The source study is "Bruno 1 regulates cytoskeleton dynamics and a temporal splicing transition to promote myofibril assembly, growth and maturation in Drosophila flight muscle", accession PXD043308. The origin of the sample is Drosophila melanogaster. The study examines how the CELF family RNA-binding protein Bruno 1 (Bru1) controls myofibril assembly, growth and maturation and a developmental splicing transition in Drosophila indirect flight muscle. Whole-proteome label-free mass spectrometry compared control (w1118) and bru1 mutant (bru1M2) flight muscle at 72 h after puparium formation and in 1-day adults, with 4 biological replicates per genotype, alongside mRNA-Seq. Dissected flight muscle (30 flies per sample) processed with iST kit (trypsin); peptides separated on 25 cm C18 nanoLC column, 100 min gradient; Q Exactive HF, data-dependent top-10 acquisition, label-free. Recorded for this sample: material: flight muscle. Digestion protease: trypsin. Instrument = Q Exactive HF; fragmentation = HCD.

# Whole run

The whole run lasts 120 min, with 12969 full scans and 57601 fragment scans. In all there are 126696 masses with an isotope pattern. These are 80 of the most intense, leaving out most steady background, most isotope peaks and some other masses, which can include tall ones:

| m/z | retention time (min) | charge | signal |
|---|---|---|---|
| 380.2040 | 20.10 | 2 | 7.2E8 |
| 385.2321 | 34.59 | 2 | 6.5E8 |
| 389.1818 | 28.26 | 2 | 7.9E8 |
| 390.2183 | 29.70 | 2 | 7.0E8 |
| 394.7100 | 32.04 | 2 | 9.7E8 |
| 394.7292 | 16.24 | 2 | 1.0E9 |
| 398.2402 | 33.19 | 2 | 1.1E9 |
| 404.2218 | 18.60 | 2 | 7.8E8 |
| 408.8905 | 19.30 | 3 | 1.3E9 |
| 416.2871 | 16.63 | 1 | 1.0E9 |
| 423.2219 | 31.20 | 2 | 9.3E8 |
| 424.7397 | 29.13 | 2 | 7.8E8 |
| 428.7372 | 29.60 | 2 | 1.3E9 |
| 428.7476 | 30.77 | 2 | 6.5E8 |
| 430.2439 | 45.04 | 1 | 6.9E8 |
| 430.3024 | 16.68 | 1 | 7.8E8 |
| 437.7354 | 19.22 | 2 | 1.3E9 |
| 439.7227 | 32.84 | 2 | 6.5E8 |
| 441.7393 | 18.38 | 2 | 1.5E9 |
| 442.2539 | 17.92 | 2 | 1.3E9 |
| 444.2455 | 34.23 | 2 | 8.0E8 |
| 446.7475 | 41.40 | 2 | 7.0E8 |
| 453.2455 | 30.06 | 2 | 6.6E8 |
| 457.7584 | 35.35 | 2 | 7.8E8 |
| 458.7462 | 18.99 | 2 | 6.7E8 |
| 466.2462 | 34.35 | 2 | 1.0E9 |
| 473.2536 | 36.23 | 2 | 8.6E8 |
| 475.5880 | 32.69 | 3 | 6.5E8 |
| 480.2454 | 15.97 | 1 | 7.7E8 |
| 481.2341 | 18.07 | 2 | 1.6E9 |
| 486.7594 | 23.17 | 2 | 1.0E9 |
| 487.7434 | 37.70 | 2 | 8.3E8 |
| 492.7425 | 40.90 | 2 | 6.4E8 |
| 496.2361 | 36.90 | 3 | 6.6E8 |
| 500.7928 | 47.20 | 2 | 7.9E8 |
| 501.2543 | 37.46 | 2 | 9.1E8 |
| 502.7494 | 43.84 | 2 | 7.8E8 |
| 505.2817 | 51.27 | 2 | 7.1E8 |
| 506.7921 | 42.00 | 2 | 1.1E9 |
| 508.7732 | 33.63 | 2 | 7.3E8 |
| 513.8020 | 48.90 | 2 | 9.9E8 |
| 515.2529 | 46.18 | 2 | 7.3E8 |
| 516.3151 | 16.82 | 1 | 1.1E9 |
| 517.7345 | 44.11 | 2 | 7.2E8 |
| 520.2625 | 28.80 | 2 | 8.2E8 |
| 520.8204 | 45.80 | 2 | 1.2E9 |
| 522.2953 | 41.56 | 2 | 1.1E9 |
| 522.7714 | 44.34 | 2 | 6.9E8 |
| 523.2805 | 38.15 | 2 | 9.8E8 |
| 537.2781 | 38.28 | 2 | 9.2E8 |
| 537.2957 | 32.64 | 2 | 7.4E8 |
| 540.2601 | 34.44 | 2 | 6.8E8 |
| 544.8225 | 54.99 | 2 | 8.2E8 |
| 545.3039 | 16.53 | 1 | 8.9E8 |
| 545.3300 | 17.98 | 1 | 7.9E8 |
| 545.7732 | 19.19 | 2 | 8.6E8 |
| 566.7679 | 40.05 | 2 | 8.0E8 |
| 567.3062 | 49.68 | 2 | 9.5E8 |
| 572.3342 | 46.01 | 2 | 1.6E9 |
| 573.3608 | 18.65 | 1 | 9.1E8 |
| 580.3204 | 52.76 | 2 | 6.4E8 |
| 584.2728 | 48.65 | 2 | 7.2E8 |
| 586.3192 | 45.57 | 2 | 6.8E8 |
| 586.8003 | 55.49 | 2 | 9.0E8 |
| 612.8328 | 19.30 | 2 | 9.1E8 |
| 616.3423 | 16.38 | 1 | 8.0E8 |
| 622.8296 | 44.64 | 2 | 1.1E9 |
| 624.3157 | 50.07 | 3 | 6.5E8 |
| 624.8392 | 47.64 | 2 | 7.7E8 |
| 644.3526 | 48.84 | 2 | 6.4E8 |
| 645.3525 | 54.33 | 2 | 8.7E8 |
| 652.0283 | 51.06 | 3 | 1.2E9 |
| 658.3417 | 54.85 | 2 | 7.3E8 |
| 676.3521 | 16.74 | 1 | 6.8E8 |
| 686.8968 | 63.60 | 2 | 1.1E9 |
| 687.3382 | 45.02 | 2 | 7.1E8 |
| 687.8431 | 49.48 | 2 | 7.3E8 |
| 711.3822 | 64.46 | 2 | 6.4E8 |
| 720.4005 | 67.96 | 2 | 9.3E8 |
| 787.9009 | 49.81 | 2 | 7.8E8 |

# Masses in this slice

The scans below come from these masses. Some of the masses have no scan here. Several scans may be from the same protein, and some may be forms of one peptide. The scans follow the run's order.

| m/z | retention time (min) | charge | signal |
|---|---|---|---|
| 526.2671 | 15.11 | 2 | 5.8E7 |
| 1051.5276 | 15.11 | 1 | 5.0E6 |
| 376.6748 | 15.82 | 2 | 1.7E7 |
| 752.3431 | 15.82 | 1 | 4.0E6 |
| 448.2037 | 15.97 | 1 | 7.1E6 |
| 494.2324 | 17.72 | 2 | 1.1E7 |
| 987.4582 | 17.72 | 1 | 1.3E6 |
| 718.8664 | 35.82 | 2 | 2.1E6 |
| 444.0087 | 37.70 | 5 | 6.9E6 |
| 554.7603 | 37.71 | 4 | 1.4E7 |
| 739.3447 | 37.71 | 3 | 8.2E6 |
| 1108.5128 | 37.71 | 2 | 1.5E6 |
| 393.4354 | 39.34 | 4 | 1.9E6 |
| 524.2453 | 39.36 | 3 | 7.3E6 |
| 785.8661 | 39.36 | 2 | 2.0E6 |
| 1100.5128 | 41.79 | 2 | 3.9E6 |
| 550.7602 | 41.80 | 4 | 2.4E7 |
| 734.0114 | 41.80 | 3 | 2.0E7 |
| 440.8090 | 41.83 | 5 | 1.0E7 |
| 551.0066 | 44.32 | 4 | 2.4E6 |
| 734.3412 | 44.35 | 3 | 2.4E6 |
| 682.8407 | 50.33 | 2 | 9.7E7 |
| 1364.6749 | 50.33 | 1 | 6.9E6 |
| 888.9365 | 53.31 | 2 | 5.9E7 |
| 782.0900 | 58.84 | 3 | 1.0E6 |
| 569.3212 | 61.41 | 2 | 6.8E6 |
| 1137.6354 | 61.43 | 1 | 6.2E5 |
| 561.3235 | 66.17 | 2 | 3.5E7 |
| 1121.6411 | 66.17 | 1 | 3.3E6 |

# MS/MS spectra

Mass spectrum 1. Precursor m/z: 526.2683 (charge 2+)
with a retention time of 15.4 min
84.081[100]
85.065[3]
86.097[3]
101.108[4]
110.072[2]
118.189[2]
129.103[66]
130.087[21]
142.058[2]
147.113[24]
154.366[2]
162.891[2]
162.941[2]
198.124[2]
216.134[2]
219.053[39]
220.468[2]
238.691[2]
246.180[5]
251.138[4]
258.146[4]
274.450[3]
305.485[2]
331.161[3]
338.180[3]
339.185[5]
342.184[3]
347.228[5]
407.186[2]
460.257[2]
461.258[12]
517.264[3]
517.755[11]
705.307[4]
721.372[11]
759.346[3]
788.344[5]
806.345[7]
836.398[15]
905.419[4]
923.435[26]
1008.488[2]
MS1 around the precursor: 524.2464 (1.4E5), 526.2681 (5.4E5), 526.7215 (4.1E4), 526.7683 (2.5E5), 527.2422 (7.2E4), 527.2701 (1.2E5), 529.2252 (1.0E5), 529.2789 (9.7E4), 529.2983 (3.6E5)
Peptide: KSDGSTETVK, high, 99%
Source protein: Dihydrolipoyl dehydrogenase (Dld, Q9VVL7)
What each peak is:
- 84.081: immonium K-NH3
- 101.108: a(1)
- 129.103: y(1)-H2O
- 130.087: y(1)-NH3
- 147.113: y(1)
- 198.124: b(2)-H2O
- 216.134: b(2)
- 246.180: y(2)
- 331.161: b(3)
- 347.228: y(3)
- 517.264: p-H2O++
- 517.755: p-NH3++
- 705.307: b(7)
- 721.372: y(7)
- 788.344: b(8)-H2O
- 806.345: b(8)
- 836.398: y(8)
- 905.419: b(9)
- 923.435: y(9)

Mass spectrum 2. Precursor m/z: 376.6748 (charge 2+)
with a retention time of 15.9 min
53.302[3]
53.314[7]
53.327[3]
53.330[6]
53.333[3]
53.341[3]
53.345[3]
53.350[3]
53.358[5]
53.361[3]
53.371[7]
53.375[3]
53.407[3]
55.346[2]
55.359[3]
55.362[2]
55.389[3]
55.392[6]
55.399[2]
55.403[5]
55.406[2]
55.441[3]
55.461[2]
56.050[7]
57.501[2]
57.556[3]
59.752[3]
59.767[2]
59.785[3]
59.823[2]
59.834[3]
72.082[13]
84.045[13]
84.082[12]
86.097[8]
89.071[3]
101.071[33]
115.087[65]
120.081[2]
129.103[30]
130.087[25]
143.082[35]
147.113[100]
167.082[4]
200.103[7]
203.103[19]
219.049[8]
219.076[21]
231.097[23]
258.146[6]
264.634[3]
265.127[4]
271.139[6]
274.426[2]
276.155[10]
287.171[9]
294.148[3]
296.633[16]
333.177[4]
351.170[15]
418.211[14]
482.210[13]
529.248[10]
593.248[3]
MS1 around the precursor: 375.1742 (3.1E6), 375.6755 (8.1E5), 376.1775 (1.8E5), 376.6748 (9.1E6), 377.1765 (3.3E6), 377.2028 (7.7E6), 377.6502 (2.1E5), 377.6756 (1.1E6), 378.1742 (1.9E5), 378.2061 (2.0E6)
Peptide: AAQMGM(ox)K, high, 99%
Source protein: Dihydrolipoyl dehydrogenase (Dld, Q9VVL7)
What each peak is:
- 84.045: immonium Q-NH3
- 84.082: immonium K-NH3
- 101.071: immonium Q
- 115.087: a(2)
- 129.103: y(1)-H2O
- 130.087: y(1)-NH3
- 143.082: b(2)
- 147.113: y(1)
- 200.103: internal AQ
- 271.139: b(3)
- 287.171: y(3)-CH4SO
- 294.148: y(2)
- 351.170: y(3)
- 418.211: y(4)-CH4SO
- 482.210: y(4)
- 593.248: y(5)-NH3

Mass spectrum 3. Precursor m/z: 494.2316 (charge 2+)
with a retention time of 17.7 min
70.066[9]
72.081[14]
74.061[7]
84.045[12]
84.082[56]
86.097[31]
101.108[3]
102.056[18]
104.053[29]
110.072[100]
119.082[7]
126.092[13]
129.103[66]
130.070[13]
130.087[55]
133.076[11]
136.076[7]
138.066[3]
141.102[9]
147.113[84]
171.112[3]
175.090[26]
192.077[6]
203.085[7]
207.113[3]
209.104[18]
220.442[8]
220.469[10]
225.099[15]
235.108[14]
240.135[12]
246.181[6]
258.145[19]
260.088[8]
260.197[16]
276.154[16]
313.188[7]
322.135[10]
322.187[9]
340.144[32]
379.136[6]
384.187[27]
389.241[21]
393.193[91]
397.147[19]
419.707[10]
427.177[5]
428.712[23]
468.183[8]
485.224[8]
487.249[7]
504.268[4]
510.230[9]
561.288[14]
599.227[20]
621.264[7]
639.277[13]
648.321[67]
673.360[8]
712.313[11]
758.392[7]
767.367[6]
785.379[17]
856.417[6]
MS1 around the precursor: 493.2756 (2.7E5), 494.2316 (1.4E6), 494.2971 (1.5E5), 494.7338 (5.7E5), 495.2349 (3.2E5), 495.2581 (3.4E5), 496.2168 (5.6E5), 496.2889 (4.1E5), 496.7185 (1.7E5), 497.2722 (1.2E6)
Peptide: MAHSGDLEK, high, 99%
Source protein: Dihydrolipoyl dehydrogenase (Dld, Q9VVL7)
What each peak is:
- 84.045: immonium E-H2O
- 84.082: immonium K-NH3
- 86.097: immonium L/I
- 101.108: immonium K
- 102.056: immonium E
- 104.053: immonium M
- 110.072: immonium H
- 129.103: y(1)-H2O
- 130.087: y(1)-NH3
- 147.113: y(1)
- 175.090: a(2)
- 203.085: b(2)
- 209.104: internal AH
- 225.099: internal HS
- 258.145: y(2)-H2O
- 260.088: internal SGD
- 276.154: y(2)
- 322.135: b(3)-H2O
- 340.144: b(3)
- 384.187: y(7)-H2O++
- 389.241: y(3)
- 393.193: y(7)++
- 397.147: internal HSGD
- 419.707: y(8)-H2O++
- 427.177: b(4)
- 428.712: y(8)++
- 485.224: p-H2O++
- 504.268: y(4)
- 561.288: y(5)
- 599.227: b(6)
- 648.321: y(6)
- 712.313: b(7)
- 767.367: y(7)-H2O
- 785.379: y(7)
- 856.417: y(8)

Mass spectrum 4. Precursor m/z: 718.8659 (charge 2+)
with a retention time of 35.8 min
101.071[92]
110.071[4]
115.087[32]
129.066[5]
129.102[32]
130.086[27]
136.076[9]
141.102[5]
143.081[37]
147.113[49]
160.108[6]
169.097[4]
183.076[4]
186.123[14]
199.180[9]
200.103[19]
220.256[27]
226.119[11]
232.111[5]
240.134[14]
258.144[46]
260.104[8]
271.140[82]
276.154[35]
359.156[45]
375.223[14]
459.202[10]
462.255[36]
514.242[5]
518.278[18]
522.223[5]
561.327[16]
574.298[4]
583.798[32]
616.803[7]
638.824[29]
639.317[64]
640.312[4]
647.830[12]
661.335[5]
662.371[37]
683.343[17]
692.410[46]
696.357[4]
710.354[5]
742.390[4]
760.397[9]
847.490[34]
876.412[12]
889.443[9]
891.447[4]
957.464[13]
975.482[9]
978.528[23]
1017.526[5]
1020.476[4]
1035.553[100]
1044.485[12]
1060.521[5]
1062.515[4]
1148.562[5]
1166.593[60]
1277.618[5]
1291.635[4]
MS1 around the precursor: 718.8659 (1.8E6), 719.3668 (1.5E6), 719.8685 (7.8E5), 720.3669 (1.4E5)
Against scan 2, this peptide measures about 684.38 Da heavier. Recurring here: that scan's b(2), b(3) and y(1). Moved by the same mass: scan 2's y(2) to 978.528 (y(8) here), y(3) to 1035.553 (y(9) here), y(4) to 1166.593 (y(10) here).
Peptide: AAQMGMK(cam)TVSVEK, medium, 75%
Source protein: Dihydrolipoyl dehydrogenase (Dld, Q9VVL7), if the peptide is right
What each peak is:
- 101.071: immonium Q
- 115.087: a(2)
- 129.102: y(1)-H2O
- 130.086: y(1)-NH3
- 143.081: b(2)
- 147.113: y(1)
- 200.103: internal AQ
- 258.144: y(2)-H2O
- 271.140: b(3)
- 276.154: y(2)
- 375.223: y(3)
- 459.202: b(5)
- 462.255: y(4)
- 518.278: y(9)++
- 561.327: y(5)
- 583.798: y(10)++
- 638.824: y(11)-H2O++
- 639.317: y(11)-NH3++
- 647.830: y(11)++
- 662.371: y(6)
- 683.343: y(12)++
- 710.354: p-NH3++
- 847.490: y(7)
- 876.412: b(8)
- 957.464: b(9)-H2O
- 975.482: b(9)
- 978.528: y(8)
- 1017.526: y(9)-H2O
- 1035.553: y(9)
- 1044.485: b(10)-H2O
- 1062.515: b(10)
- 1148.562: y(10)-H2O
- 1166.593: y(10)
- 1277.618: y(11)-NH3

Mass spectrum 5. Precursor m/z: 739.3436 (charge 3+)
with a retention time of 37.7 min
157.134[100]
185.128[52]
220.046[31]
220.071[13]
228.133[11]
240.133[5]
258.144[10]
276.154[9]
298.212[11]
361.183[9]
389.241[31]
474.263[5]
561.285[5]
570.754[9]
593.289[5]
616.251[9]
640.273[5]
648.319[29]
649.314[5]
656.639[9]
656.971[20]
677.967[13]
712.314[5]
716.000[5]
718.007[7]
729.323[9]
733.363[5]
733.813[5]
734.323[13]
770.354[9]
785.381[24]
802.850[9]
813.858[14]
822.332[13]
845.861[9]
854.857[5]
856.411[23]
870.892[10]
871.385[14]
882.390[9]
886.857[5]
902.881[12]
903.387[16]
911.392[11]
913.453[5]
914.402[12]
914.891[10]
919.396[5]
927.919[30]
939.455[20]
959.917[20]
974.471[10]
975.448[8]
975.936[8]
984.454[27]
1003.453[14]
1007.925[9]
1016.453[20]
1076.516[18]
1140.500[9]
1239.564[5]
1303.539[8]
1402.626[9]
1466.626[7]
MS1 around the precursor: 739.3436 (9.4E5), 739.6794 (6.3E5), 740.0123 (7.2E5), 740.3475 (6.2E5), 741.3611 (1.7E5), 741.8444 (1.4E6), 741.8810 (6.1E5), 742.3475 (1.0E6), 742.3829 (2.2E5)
Relative to scan 3, this peptide measures about 1228.56 Da heavier. Shared peaks include that scan's y(2), y(3), y(5), y(6), y(7) and y(8).
Peptide: ALLNNSHYYHM(ox)AHSGDLEK, high, 99%
Source protein: Dihydrolipoyl dehydrogenase (Dld, Q9VVL7)
What each peak is:
- 157.134: a(2)
- 185.128: b(2)
- 228.133: internal LN
- 258.144: y(2)-H2O
- 276.154: y(2)
- 298.212: b(3)
- 389.241: y(3)
- 561.285: y(5)
- 570.754: y(10)++
- 640.273: y(16)+++
- 648.319: y(6)
- 677.967: y(17)+++
- 718.007: p-CH4SO+++
- 733.363: b(7)-NH3
- 733.813: y(12)++
- 785.381: y(7)
- 845.861: y(14)++
- 856.411: y(8)
- 870.892: y(15)-CH4SO++
- 902.881: y(15)++
- 903.387: y(15)++ isotope
- 913.453: b(8)
- 914.402: b(16)++
- 939.455: y(9)-CH4SO
- 959.917: y(16)++
- 984.454: y(17)-CH4SO++
- 1003.453: y(9)
- 1007.925: y(17)-NH3++
- 1016.453: y(17)++
- 1076.516: b(9)
- 1140.500: y(10)
- 1466.626: y(12)

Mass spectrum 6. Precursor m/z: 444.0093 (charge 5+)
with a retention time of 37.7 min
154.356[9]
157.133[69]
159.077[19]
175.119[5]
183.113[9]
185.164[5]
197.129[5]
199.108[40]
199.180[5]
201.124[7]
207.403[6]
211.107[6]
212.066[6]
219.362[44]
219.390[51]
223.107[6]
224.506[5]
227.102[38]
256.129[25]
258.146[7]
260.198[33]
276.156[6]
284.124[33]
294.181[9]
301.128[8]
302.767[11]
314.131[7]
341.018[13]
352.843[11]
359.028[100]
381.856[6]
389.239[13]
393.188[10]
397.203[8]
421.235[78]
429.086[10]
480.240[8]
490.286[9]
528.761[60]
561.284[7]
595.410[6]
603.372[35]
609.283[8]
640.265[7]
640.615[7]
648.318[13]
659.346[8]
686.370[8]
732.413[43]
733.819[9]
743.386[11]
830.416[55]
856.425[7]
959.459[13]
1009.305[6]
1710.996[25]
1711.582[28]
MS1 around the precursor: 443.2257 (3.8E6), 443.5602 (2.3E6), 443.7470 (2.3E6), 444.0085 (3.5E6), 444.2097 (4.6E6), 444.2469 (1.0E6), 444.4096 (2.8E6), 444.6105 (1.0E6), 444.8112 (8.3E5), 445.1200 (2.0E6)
The same neutral mass as scan 5, at another charge and at about the same time. Shared peaks include that scan's y(2), y(3), y(5), y(6), y(8), y(12)++ and y(16)+++.
Peptide: ALLNNSHYYHM(ox)AHSGDLEK, fairly high, 90%
Source protein: Dihydrolipoyl dehydrogenase (Dld, Q9VVL7)
What each peak is:
- 157.133: a(2)
- 258.146: y(2)-H2O
- 276.156: y(2)
- 389.239: y(3)
- 393.188: y(7)++
- 561.284: y(5)
- 640.265: y(16)+++
- 648.318: y(6)
- 733.819: y(12)++
- 856.425: y(8)

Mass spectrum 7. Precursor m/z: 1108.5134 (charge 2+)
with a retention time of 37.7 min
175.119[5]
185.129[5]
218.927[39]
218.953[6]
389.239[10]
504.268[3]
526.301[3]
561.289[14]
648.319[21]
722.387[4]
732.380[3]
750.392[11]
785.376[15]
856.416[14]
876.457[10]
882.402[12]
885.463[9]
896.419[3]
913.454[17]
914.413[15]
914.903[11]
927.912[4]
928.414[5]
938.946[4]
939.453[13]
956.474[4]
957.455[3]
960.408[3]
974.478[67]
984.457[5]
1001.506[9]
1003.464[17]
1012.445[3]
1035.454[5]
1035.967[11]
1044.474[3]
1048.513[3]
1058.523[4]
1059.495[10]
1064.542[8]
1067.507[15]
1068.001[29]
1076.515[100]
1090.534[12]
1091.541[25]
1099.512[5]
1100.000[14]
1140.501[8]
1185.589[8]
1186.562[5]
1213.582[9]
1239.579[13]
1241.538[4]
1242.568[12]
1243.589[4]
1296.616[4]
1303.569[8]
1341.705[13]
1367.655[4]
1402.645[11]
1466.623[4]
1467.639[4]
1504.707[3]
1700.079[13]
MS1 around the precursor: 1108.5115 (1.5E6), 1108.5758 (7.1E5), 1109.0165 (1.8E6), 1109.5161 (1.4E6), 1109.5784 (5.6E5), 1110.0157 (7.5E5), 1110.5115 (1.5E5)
Same neutral mass as scan 6, in a different charge state and at about the same time. Shared peaks include that scan's y(3), y(5), y(6) and y(8).
Peptide: ALLNNSHYYHM(ox)AHSGDLEK, high, 99%
Source protein: Dihydrolipoyl dehydrogenase (Dld, Q9VVL7)
What each peak is:
- 185.129: b(2)
- 389.239: y(3)
- 504.268: y(4)
- 526.301: b(5)
- 561.289: y(5)
- 648.319: y(6)
- 732.380: b(7)-H2O
- 750.392: b(7)
- 785.376: y(7)
- 856.416: y(8)
- 885.463: a(8)
- 896.419: b(8)-NH3
- 913.454: b(8)
- 914.413: b(16)++
- 939.453: y(9)-CH4SO
- 1003.464: y(9)
- 1035.454: b(18)++
- 1058.523: b(9)-H2O
- 1059.495: b(9)-NH3
- 1076.515: b(9)
- 1099.512: p-H2O++
- 1100.000: p-NH3++
- 1140.501: y(10)
- 1213.582: b(10)
- 1239.579: y(11)-CH4SO
- 1296.616: b(11)-CH4SO
- 1303.569: y(11)
- 1367.655: b(12)-CH4SO
- 1402.645: y(12)-CH4SO
- 1466.623: y(12)
- 1467.639: y(12) isotope
- 1504.707: b(13)-CH4SO

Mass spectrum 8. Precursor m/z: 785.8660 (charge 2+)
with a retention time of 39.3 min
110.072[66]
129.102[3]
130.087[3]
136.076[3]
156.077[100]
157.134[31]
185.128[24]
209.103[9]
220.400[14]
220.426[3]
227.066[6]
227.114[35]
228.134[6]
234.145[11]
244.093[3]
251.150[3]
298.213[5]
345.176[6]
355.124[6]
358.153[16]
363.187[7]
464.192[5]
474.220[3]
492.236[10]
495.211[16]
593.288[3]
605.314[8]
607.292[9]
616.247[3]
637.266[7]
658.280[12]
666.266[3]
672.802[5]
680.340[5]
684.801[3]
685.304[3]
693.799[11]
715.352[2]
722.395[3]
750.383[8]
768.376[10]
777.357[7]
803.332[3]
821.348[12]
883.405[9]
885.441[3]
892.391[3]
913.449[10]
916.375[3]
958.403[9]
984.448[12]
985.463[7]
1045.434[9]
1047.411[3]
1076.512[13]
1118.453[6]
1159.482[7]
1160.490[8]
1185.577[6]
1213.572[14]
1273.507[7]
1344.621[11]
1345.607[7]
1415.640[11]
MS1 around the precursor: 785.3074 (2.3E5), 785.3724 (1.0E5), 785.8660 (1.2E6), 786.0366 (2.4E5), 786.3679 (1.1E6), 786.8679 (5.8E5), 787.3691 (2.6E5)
Against scan 5, this peptide measures about 645.29 Da lighter. The peaks in common include that scan's b(2), b(3), b(8) and b(9). Moved by the same mass, divided by the ion's charge: scan 5's y(9) to 358.153 (y(3) here), y(10) to 495.211 (y(4) here), y(12) to 821.348 (y(6) here), y(16)++ to 637.266 (y(10)++ here), y(17)++ to 693.799 (y(11)++ here).
Peptide: ALLNNSHYYHMAH, high, 99%
Source protein: Dihydrolipoyl dehydrogenase (Dld, Q9VVL7)
What each peak is:
- 110.072: immonium H
- 136.076: immonium Y
- 156.077: y(1)
- 157.134: a(2)
- 185.128: b(2)
- 209.103: y(2)-H2O
- 227.114: y(2)
- 228.134: internal LN
- 298.213: b(3)
- 358.153: y(3)
- 464.192: internal HYY
- 495.211: y(4)
- 607.292: b(10)++
- 637.266: y(10)++
- 658.280: y(5)
- 672.802: b(11)++
- 684.801: y(11)-H2O++
- 685.304: y(11)-NH3++
- 693.799: y(11)++
- 722.395: a(7)
- 750.383: b(7)
- 777.357: p-NH3++
- 821.348: y(6)
- 913.449: b(8)
- 958.403: y(7)
- 1045.434: y(8)
- 1076.512: b(9)
- 1159.482: y(9)
- 1160.490: y(9) isotope
- 1185.577: a(10)
- 1213.572: b(10)
- 1273.507: y(10)
- 1344.621: b(11)
- 1415.640: b(12)

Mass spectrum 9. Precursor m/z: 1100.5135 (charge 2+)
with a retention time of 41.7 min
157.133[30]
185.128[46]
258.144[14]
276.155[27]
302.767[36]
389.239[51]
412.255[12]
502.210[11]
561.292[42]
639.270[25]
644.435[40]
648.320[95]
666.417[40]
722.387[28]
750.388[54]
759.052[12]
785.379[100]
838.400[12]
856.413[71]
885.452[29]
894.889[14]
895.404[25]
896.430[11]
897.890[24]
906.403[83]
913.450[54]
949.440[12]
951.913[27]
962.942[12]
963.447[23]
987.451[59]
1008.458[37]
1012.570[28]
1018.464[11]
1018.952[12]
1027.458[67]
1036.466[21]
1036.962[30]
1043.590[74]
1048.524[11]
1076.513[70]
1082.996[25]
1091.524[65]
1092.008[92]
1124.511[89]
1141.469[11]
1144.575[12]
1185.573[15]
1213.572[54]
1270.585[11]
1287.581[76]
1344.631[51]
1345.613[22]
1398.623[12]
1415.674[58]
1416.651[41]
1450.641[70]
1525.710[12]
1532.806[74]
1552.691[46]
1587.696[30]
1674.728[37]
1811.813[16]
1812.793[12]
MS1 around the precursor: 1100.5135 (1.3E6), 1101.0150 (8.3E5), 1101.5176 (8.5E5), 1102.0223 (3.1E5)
Against scan 5, the neutral mass is about 16.00 Da lighter. Shared peaks include that scan's b(8), b(9), y(2), y(3), y(5), y(6), y(7) and y(8). Shifted by that mass, divided by the ion's charge: that scan's b(16)++ to 906.403, y(9) to 987.451, y(10) to 1124.511, y(12) to 1450.641, y(15)++ to 894.889.
Peptide: ALLNNSHYYHMAHSGDLEK, high, 99%
Source protein: Dihydrolipoyl dehydrogenase (Dld, Q9VVL7)
What each peak is:
- 157.133: a(2)
- 185.128: b(2)
- 258.144: y(2)-H2O
- 276.155: y(2)
- 389.239: y(3)
- 412.255: b(4)
- 561.292: y(5)
- 648.320: y(6)
- 750.388: b(7)
- 785.379: y(7)
- 838.400: y(8)-H2O
- 856.413: y(8)
- 885.452: a(8)
- 894.889: y(15)++
- 896.430: b(8)-NH3
- 897.890: b(16)-NH3++
- 906.403: b(16)++
- 913.450: b(8)
- 951.913: y(16)++
- 962.942: b(17)++
- 963.447: b(17)++ isotope
- 987.451: y(9)
- 1008.458: y(17)++
- 1018.464: b(18)-H2O++
- 1018.952: b(18)-NH3++
- 1027.458: b(18)++
- 1048.524: a(9)
- 1076.513: b(9)
- 1092.008: p-NH3++
- 1124.511: y(10)
- 1185.573: a(10)
- 1213.572: b(10)
- 1287.581: y(11)
- 1344.631: b(11)
- 1398.623: b(12)-NH3
- 1450.641: y(12)
- 1552.691: b(13)
- 1587.696: y(13)
- 1674.728: y(14)
- 1811.813: b(16)

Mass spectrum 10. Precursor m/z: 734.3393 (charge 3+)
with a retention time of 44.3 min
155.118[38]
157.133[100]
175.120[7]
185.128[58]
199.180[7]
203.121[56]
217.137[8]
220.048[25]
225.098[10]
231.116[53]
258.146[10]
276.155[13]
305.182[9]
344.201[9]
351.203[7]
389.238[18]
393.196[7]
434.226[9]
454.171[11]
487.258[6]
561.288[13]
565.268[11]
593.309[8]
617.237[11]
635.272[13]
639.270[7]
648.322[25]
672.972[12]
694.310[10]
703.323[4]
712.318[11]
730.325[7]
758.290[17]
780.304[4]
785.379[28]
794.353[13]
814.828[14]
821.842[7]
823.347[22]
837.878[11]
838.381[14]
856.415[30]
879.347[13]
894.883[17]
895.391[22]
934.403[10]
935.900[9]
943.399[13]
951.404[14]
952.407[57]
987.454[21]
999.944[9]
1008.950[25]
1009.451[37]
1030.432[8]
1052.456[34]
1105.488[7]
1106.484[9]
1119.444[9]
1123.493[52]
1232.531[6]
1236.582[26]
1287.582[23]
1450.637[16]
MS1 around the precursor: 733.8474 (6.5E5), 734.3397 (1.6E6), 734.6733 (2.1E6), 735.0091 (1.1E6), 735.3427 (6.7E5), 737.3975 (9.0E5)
Relative to scan 9, the neutral mass is about 0.98 Da heavier. Shared peaks include that scan's y(3), y(5), y(6), y(7), y(8), y(9), y(11) and y(12). Moved by the same mass, divided by the ion's charge: scan 9's y(15)++ to 895.391, y(16)++ to 952.407, y(17)++ to 1008.950.
Peptide: ALLNN(deam)SHYYHMAHSGDLEK, low, 55%; alternatively ALLN(deam)NSHYYHMAHSGDLEK, low, 45%
Localization is not certain.
Source protein: Dihydrolipoyl dehydrogenase (Dld, Q9VVL7)
What each peak is (best match):
- 157.133: a(2)
- 185.128: b(2)
- 225.098: internal SH
- 258.146: y(2)-H2O
- 276.155: y(2)
- 389.238: y(3)
- 393.196: y(7)++
- 454.171: internal NN(deam)SH
- 561.288: y(5)
- 635.272: y(16)+++
- 648.322: y(6)
- 672.972: y(17)+++
- 785.379: y(7)
- 794.353: y(13)++
- 837.878: y(14)++
- 838.381: y(14)++ isotope
- 856.415: y(8)
- 895.391: y(15)++
- 943.399: y(16)-H2O++
- 952.407: y(16)++
- 987.454: y(9)
- 999.944: y(17)-H2O++
- 1008.950: y(17)++
- 1009.451: y(17)++ isotope
- 1287.582: y(11)
- 1450.637: y(12)

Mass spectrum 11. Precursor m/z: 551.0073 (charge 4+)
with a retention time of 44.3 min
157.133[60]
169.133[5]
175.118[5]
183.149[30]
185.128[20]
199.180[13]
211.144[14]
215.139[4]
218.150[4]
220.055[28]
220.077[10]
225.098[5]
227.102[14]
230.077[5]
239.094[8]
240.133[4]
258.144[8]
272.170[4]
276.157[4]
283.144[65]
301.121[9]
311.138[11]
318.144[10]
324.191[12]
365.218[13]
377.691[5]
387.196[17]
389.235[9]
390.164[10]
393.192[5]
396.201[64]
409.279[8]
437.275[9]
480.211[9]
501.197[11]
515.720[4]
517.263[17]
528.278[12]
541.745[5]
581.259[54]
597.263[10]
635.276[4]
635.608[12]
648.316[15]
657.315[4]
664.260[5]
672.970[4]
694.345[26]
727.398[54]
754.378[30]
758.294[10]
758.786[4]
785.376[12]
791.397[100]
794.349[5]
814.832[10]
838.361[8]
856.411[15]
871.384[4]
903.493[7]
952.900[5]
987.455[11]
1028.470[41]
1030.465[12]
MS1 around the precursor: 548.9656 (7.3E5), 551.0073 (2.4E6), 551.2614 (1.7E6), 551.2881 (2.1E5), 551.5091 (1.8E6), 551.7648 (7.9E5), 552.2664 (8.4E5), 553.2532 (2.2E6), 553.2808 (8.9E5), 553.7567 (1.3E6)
Peptide: ALLN(deam)NSHYYHMAHSGDLEK, low, 45%; alternatively ALLNN(deam)SHYYHMAHSGDLEK, low, 40%
Localization is not certain.
Source protein: Dihydrolipoyl dehydrogenase (Dld, Q9VVL7)
What each peak is (best match):
- 157.133: a(2)
- 185.128: b(2)
- 258.144: y(2)-H2O
- 276.157: y(2)
- 389.235: y(3)
- 393.192: y(7)++
- 635.276: y(16)+++
- 648.316: y(6)
- 672.970: y(17)+++
- 785.376: y(7)
- 794.349: y(13)++
- 856.411: y(8)
- 987.455: y(9)

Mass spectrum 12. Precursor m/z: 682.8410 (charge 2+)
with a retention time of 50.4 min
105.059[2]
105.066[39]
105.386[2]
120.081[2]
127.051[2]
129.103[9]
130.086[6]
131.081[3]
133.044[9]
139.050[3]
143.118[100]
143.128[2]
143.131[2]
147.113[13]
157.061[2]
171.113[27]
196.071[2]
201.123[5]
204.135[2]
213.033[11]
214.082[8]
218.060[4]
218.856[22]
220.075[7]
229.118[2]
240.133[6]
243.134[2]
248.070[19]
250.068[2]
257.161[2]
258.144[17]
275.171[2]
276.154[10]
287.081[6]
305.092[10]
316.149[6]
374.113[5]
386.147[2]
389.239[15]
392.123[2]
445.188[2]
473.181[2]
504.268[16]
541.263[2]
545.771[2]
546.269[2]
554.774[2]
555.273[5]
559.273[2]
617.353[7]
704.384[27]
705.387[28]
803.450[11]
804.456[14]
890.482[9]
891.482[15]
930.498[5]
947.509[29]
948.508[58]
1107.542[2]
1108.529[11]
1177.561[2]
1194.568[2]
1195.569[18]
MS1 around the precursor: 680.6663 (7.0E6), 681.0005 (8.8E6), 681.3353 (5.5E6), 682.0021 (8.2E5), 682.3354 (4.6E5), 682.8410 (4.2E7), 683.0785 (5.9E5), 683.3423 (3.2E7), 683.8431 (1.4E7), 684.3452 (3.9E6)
Peptide: GISC(cam)GSVSLDLEK, high, 99%
Source protein: Dihydrolipoyl dehydrogenase (Dld, Q9VVL7)
What each peak is:
- 129.103: y(1)-H2O
- 130.086: y(1)-NH3
- 133.044: immonium C(cam)
- 143.118: a(2)
- 147.113: y(1)
- 171.113: b(2)
- 201.123: internal IS
- 218.060: internal C(cam)G
- 220.075: internal SC(cam)-CO
- 229.118: internal LD
- 240.133: b(3)-H2O
- 243.134: internal LE
- 248.070: internal SC(cam)
- 258.144: b(3)
- 276.154: y(2)
- 287.081: internal SC(cam)G-H2O
- 305.092: internal SC(cam)G
- 316.149: internal SLD
- 389.239: y(3)
- 392.123: internal SC(cam)GS
- 504.268: y(4)
- 617.353: y(5)
- 704.384: y(6)
- 803.450: y(7)
- 890.482: y(8)
- 947.509: y(9)
- 1107.542: y(10)
- 1194.568: y(11)

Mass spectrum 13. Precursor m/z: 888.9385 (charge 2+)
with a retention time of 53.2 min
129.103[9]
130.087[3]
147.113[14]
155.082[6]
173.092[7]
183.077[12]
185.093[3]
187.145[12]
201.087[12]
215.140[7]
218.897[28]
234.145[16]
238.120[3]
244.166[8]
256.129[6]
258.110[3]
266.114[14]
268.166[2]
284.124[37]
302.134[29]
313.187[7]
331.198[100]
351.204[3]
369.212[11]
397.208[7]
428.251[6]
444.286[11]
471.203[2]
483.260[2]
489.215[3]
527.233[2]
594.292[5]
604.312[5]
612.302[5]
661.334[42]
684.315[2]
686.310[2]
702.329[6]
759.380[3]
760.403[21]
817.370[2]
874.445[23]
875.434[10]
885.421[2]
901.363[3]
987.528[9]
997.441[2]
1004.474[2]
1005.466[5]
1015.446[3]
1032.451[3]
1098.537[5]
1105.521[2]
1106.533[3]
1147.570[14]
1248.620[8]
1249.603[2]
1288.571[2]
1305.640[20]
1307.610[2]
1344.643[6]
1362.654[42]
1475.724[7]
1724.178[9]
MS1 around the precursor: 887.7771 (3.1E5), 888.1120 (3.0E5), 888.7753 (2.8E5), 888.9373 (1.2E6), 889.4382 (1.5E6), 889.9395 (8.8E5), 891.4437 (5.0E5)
Peptide: EATLGGTC(cam)LNVGC(cam)IPSK, high, 99%
Source protein: Dihydrolipoyl dehydrogenase (Dld, Q9VVL7)
What each peak is:
- 129.103: y(1)-H2O
- 130.087: y(1)-NH3
- 147.113: y(1)
- 173.092: a(2)
- 183.077: b(2)-H2O
- 185.093: internal PS
- 187.145: internal TL-CO
- 201.087: b(2)
- 215.140: internal TL
- 234.145: y(2)
- 284.124: b(3)-H2O
- 302.134: b(3)
- 313.187: y(3)-H2O
- 331.198: y(3)
- 397.208: b(4)-H2O
- 444.286: y(4)
- 489.215: internal TC(cam)LN
- 604.312: y(5)
- 612.302: b(7)-H2O
- 661.334: y(6)
- 760.403: y(7)
- 874.445: y(8)
- 885.421: b(9)-H2O
- 987.528: y(9)
- 1098.537: b(11)-H2O
- 1147.570: y(10)
- 1248.620: y(11)
- 1305.640: y(12)
- 1344.643: y(13)-H2O
- 1362.654: y(13)
- 1475.724: y(14)

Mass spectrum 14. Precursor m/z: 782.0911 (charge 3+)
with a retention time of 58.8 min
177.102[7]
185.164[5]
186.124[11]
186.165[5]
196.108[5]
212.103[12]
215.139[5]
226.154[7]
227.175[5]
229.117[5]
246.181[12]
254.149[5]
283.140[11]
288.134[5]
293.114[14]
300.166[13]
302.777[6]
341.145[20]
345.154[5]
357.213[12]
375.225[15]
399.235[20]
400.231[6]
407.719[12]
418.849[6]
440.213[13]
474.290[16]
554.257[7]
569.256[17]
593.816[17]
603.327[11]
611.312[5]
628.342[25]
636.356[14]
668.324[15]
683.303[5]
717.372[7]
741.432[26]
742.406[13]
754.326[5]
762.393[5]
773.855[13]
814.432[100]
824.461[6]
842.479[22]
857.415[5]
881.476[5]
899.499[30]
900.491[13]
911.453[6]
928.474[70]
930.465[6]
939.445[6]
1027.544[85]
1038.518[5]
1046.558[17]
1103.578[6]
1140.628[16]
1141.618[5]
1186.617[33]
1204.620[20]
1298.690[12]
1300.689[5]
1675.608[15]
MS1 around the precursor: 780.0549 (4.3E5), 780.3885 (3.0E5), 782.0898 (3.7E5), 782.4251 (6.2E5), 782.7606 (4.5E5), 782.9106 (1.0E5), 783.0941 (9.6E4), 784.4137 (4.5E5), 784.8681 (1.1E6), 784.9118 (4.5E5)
Peptide: NK(cam)VTQLTGFGTIVNPNEVEVK, medium, 65%; alternatively (cam)-NKVTQLTGFGTIVNPNEVEVK, very low, 10%
Localization is not certain.
Source protein: Dihydrolipoyl dehydrogenase (Dld, Q9VVL7), if the peptide is right
What each peak is (best match):
- 212.103: internal NP
- 215.139: internal LT
- 229.117: internal EV
- 246.181: y(2)
- 283.140: b(2)-NH3
- 300.166: b(2)
- 341.145: internal PNE
- 357.213: y(3)-H2O
- 375.225: y(3)
- 399.235: b(3)
- 407.719: y(7)++
- 440.213: internal PNEV
- 474.290: y(4)
- 569.256: internal PNEVE
- 593.816: b(11)-H2O++
- 603.327: y(5)
- 611.312: b(5)-NH3
- 628.342: b(5)
- 668.324: internal PNEVEV
- 717.372: y(6)
- 741.432: b(6)
- 814.432: y(7)
- 824.461: b(7)-H2O
- 842.479: b(7)
- 881.476: b(8)-H2O
- 899.499: b(8)
- 911.453: y(8)-NH3
- 928.474: y(8)
- 1027.544: y(9)
- 1046.558: b(9)
- 1103.578: b(10)
- 1140.628: y(10)
- 1186.617: b(11)-H2O
- 1204.620: b(11)
- 1298.690: y(12)
- 1300.689: b(12)-NH3

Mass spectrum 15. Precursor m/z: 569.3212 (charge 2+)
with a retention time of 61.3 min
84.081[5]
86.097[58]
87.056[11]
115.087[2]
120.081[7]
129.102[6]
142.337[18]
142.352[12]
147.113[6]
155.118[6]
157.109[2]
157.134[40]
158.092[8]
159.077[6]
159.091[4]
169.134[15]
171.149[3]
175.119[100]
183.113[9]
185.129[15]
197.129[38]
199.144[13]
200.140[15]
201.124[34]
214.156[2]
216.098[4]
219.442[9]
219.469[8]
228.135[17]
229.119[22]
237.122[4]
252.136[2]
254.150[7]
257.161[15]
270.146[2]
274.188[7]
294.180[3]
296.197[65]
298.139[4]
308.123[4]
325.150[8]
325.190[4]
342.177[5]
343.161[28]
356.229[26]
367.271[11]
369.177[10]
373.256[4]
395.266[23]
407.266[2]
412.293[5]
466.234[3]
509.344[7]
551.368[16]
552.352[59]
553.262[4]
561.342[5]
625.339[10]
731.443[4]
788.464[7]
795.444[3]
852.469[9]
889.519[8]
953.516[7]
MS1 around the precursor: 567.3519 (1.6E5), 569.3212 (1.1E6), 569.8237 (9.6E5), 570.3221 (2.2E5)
Peptide: ALTGGIAM(ox)LFK, high, 99%
Source protein: Dihydrolipoyl dehydrogenase (Dld, Q9VVL7)
What each peak is:
- 84.081: immonium K-NH3
- 86.097: immonium L/I
- 120.081: immonium F
- 129.102: y(1)-H2O
- 147.113: y(1)
- 157.134: a(2)
- 185.129: b(2)
- 294.180: y(2)
- 325.190: b(4)-H2O
- 407.266: y(3)
- 561.342: y(5)-CH4SO
- 625.339: y(5)
- 731.443: y(7)-CH4SO
- 788.464: y(8)-CH4SO
- 795.444: y(7)
- 852.469: y(8)
- 889.519: y(9)-CH4SO
- 953.516: y(9)

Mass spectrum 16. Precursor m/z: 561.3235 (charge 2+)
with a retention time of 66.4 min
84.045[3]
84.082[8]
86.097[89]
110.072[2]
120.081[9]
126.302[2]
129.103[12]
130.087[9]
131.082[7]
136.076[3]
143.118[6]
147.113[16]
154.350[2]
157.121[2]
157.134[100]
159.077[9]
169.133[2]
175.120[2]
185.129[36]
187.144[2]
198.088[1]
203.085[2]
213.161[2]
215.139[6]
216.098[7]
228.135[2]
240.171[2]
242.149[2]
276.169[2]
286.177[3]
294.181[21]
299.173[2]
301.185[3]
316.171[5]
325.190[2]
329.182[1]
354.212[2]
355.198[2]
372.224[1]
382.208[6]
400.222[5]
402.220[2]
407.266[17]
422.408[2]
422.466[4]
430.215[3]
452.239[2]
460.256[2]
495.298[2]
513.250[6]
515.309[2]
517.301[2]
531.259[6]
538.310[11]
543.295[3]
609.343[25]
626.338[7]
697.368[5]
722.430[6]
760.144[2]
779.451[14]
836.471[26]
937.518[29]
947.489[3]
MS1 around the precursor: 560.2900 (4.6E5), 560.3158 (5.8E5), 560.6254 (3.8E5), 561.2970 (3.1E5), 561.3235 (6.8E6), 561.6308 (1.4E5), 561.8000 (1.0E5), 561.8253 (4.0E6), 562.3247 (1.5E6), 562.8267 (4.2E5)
Relative to scan 15, the neutral mass is about 16.00 Da lighter. Recurring here: that scan's b(2), y(1), y(2) and y(3). Shifted by that mass: scan 15's y(5) to 609.343, y(7) to 779.451, y(8) to 836.471, y(9) to 937.518.
Peptide: ALTGGIAMLFK, high, 99%
Source protein: Dihydrolipoyl dehydrogenase (Dld, Q9VVL7)
What each peak is:
- 84.082: immonium K-NH3
- 86.097: immonium L/I
- 120.081: immonium F
- 129.103: y(1)-H2O
- 130.087: y(1)-NH3
- 131.082: internal TG-CO
- 147.113: y(1)
- 157.134: a(2)
- 159.077: internal TG
- 185.129: b(2)
- 187.144: internal LT-CO
- 198.088: internal TGG-H2O
- 203.085: internal AM
- 215.139: internal LT
- 216.098: internal TGG
- 228.135: internal GGI
- 242.149: internal GIA
- 276.169: y(2)-H2O
- 286.177: b(3)
- 294.181: y(2)
- 299.173: internal GGIA
- 316.171: internal IAM
- 325.190: b(4)-H2O
- 329.182: internal LTGG
- 372.224: a(5)
- 382.208: b(5)-H2O
- 400.222: b(5)
- 407.266: y(3)
- 460.256: y(9)-H2O++
- 495.298: b(6)-H2O
- 538.310: y(4)
- 609.343: y(5)
- 697.368: b(8)-H2O
- 722.430: y(6)
- 779.451: y(7)
- 836.471: y(8)
- 937.518: y(9)

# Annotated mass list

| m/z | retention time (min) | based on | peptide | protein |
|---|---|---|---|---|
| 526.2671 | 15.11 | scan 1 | KSDGSTETVK | Dld |
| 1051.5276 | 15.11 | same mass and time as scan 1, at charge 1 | KSDGSTETVK | Dld |
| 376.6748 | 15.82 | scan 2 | AAQMGM(ox)K | Dld |
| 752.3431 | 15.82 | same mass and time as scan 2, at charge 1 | AAQMGM(ox)K | Dld |
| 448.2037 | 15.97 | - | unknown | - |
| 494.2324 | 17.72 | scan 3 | MAHSGDLEK | Dld |
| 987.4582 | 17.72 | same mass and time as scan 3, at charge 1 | MAHSGDLEK | Dld |
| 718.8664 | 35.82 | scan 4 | AAQMGMK(cam)TVSVEK (uncertain) | Dld, if the peptide is right |
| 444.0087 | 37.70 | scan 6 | ALLNNSHYYHM(ox)AHSGDLEK | Dld |
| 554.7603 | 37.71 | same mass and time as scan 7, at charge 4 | ALLNNSHYYHM(ox)AHSGDLEK | Dld |
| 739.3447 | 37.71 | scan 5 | ALLNNSHYYHM(ox)AHSGDLEK | Dld |
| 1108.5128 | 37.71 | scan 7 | ALLNNSHYYHM(ox)AHSGDLEK | Dld |
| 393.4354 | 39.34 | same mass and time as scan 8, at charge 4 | ALLNNSHYYHMAH | Dld |
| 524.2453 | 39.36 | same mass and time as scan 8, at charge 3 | ALLNNSHYYHMAH | Dld |
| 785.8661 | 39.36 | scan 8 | ALLNNSHYYHMAH | Dld |
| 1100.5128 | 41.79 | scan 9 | ALLNNSHYYHMAHSGDLEK | Dld |
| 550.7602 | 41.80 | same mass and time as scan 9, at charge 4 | ALLNNSHYYHMAHSGDLEK | Dld |
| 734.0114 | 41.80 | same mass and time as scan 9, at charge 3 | ALLNNSHYYHMAHSGDLEK | Dld |
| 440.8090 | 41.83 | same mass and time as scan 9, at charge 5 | ALLNNSHYYHMAHSGDLEK | Dld |
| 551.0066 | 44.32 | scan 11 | ALLN(deam)NSHYYHMAHSGDLEK (site uncertain) | Dld |
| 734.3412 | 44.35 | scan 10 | ALLNN(deam)SHYYHMAHSGDLEK (site uncertain) | Dld |
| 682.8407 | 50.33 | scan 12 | GISC(cam)GSVSLDLEK | Dld |
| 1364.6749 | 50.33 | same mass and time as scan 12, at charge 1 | GISC(cam)GSVSLDLEK | Dld |
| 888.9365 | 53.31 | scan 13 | EATLGGTC(cam)LNVGC(cam)IPSK | Dld |
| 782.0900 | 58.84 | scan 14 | NK(cam)VTQLTGFGTIVNPNEVEVK (uncertain) | Dld, if the peptide is right |
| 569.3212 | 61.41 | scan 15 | ALTGGIAM(ox)LFK | Dld |
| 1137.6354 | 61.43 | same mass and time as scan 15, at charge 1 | ALTGGIAM(ox)LFK | Dld |
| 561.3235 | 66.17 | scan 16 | ALTGGIAMLFK | Dld |
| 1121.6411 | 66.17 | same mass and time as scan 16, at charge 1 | ALTGGIAMLFK | Dld |

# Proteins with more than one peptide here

- Scans 1, 2, 3, 5, 6, 7, 8, 9, 10, 11, 12, 13, 15 and 16: 8 peptides of Dihydrolipoyl dehydrogenase (Dld, Q9VVL7). These scans cover residues 56-62, 69-104, 106-118, 129-139 and 162-171 of its 504 residues. Scans 4 and 14 may belong here too.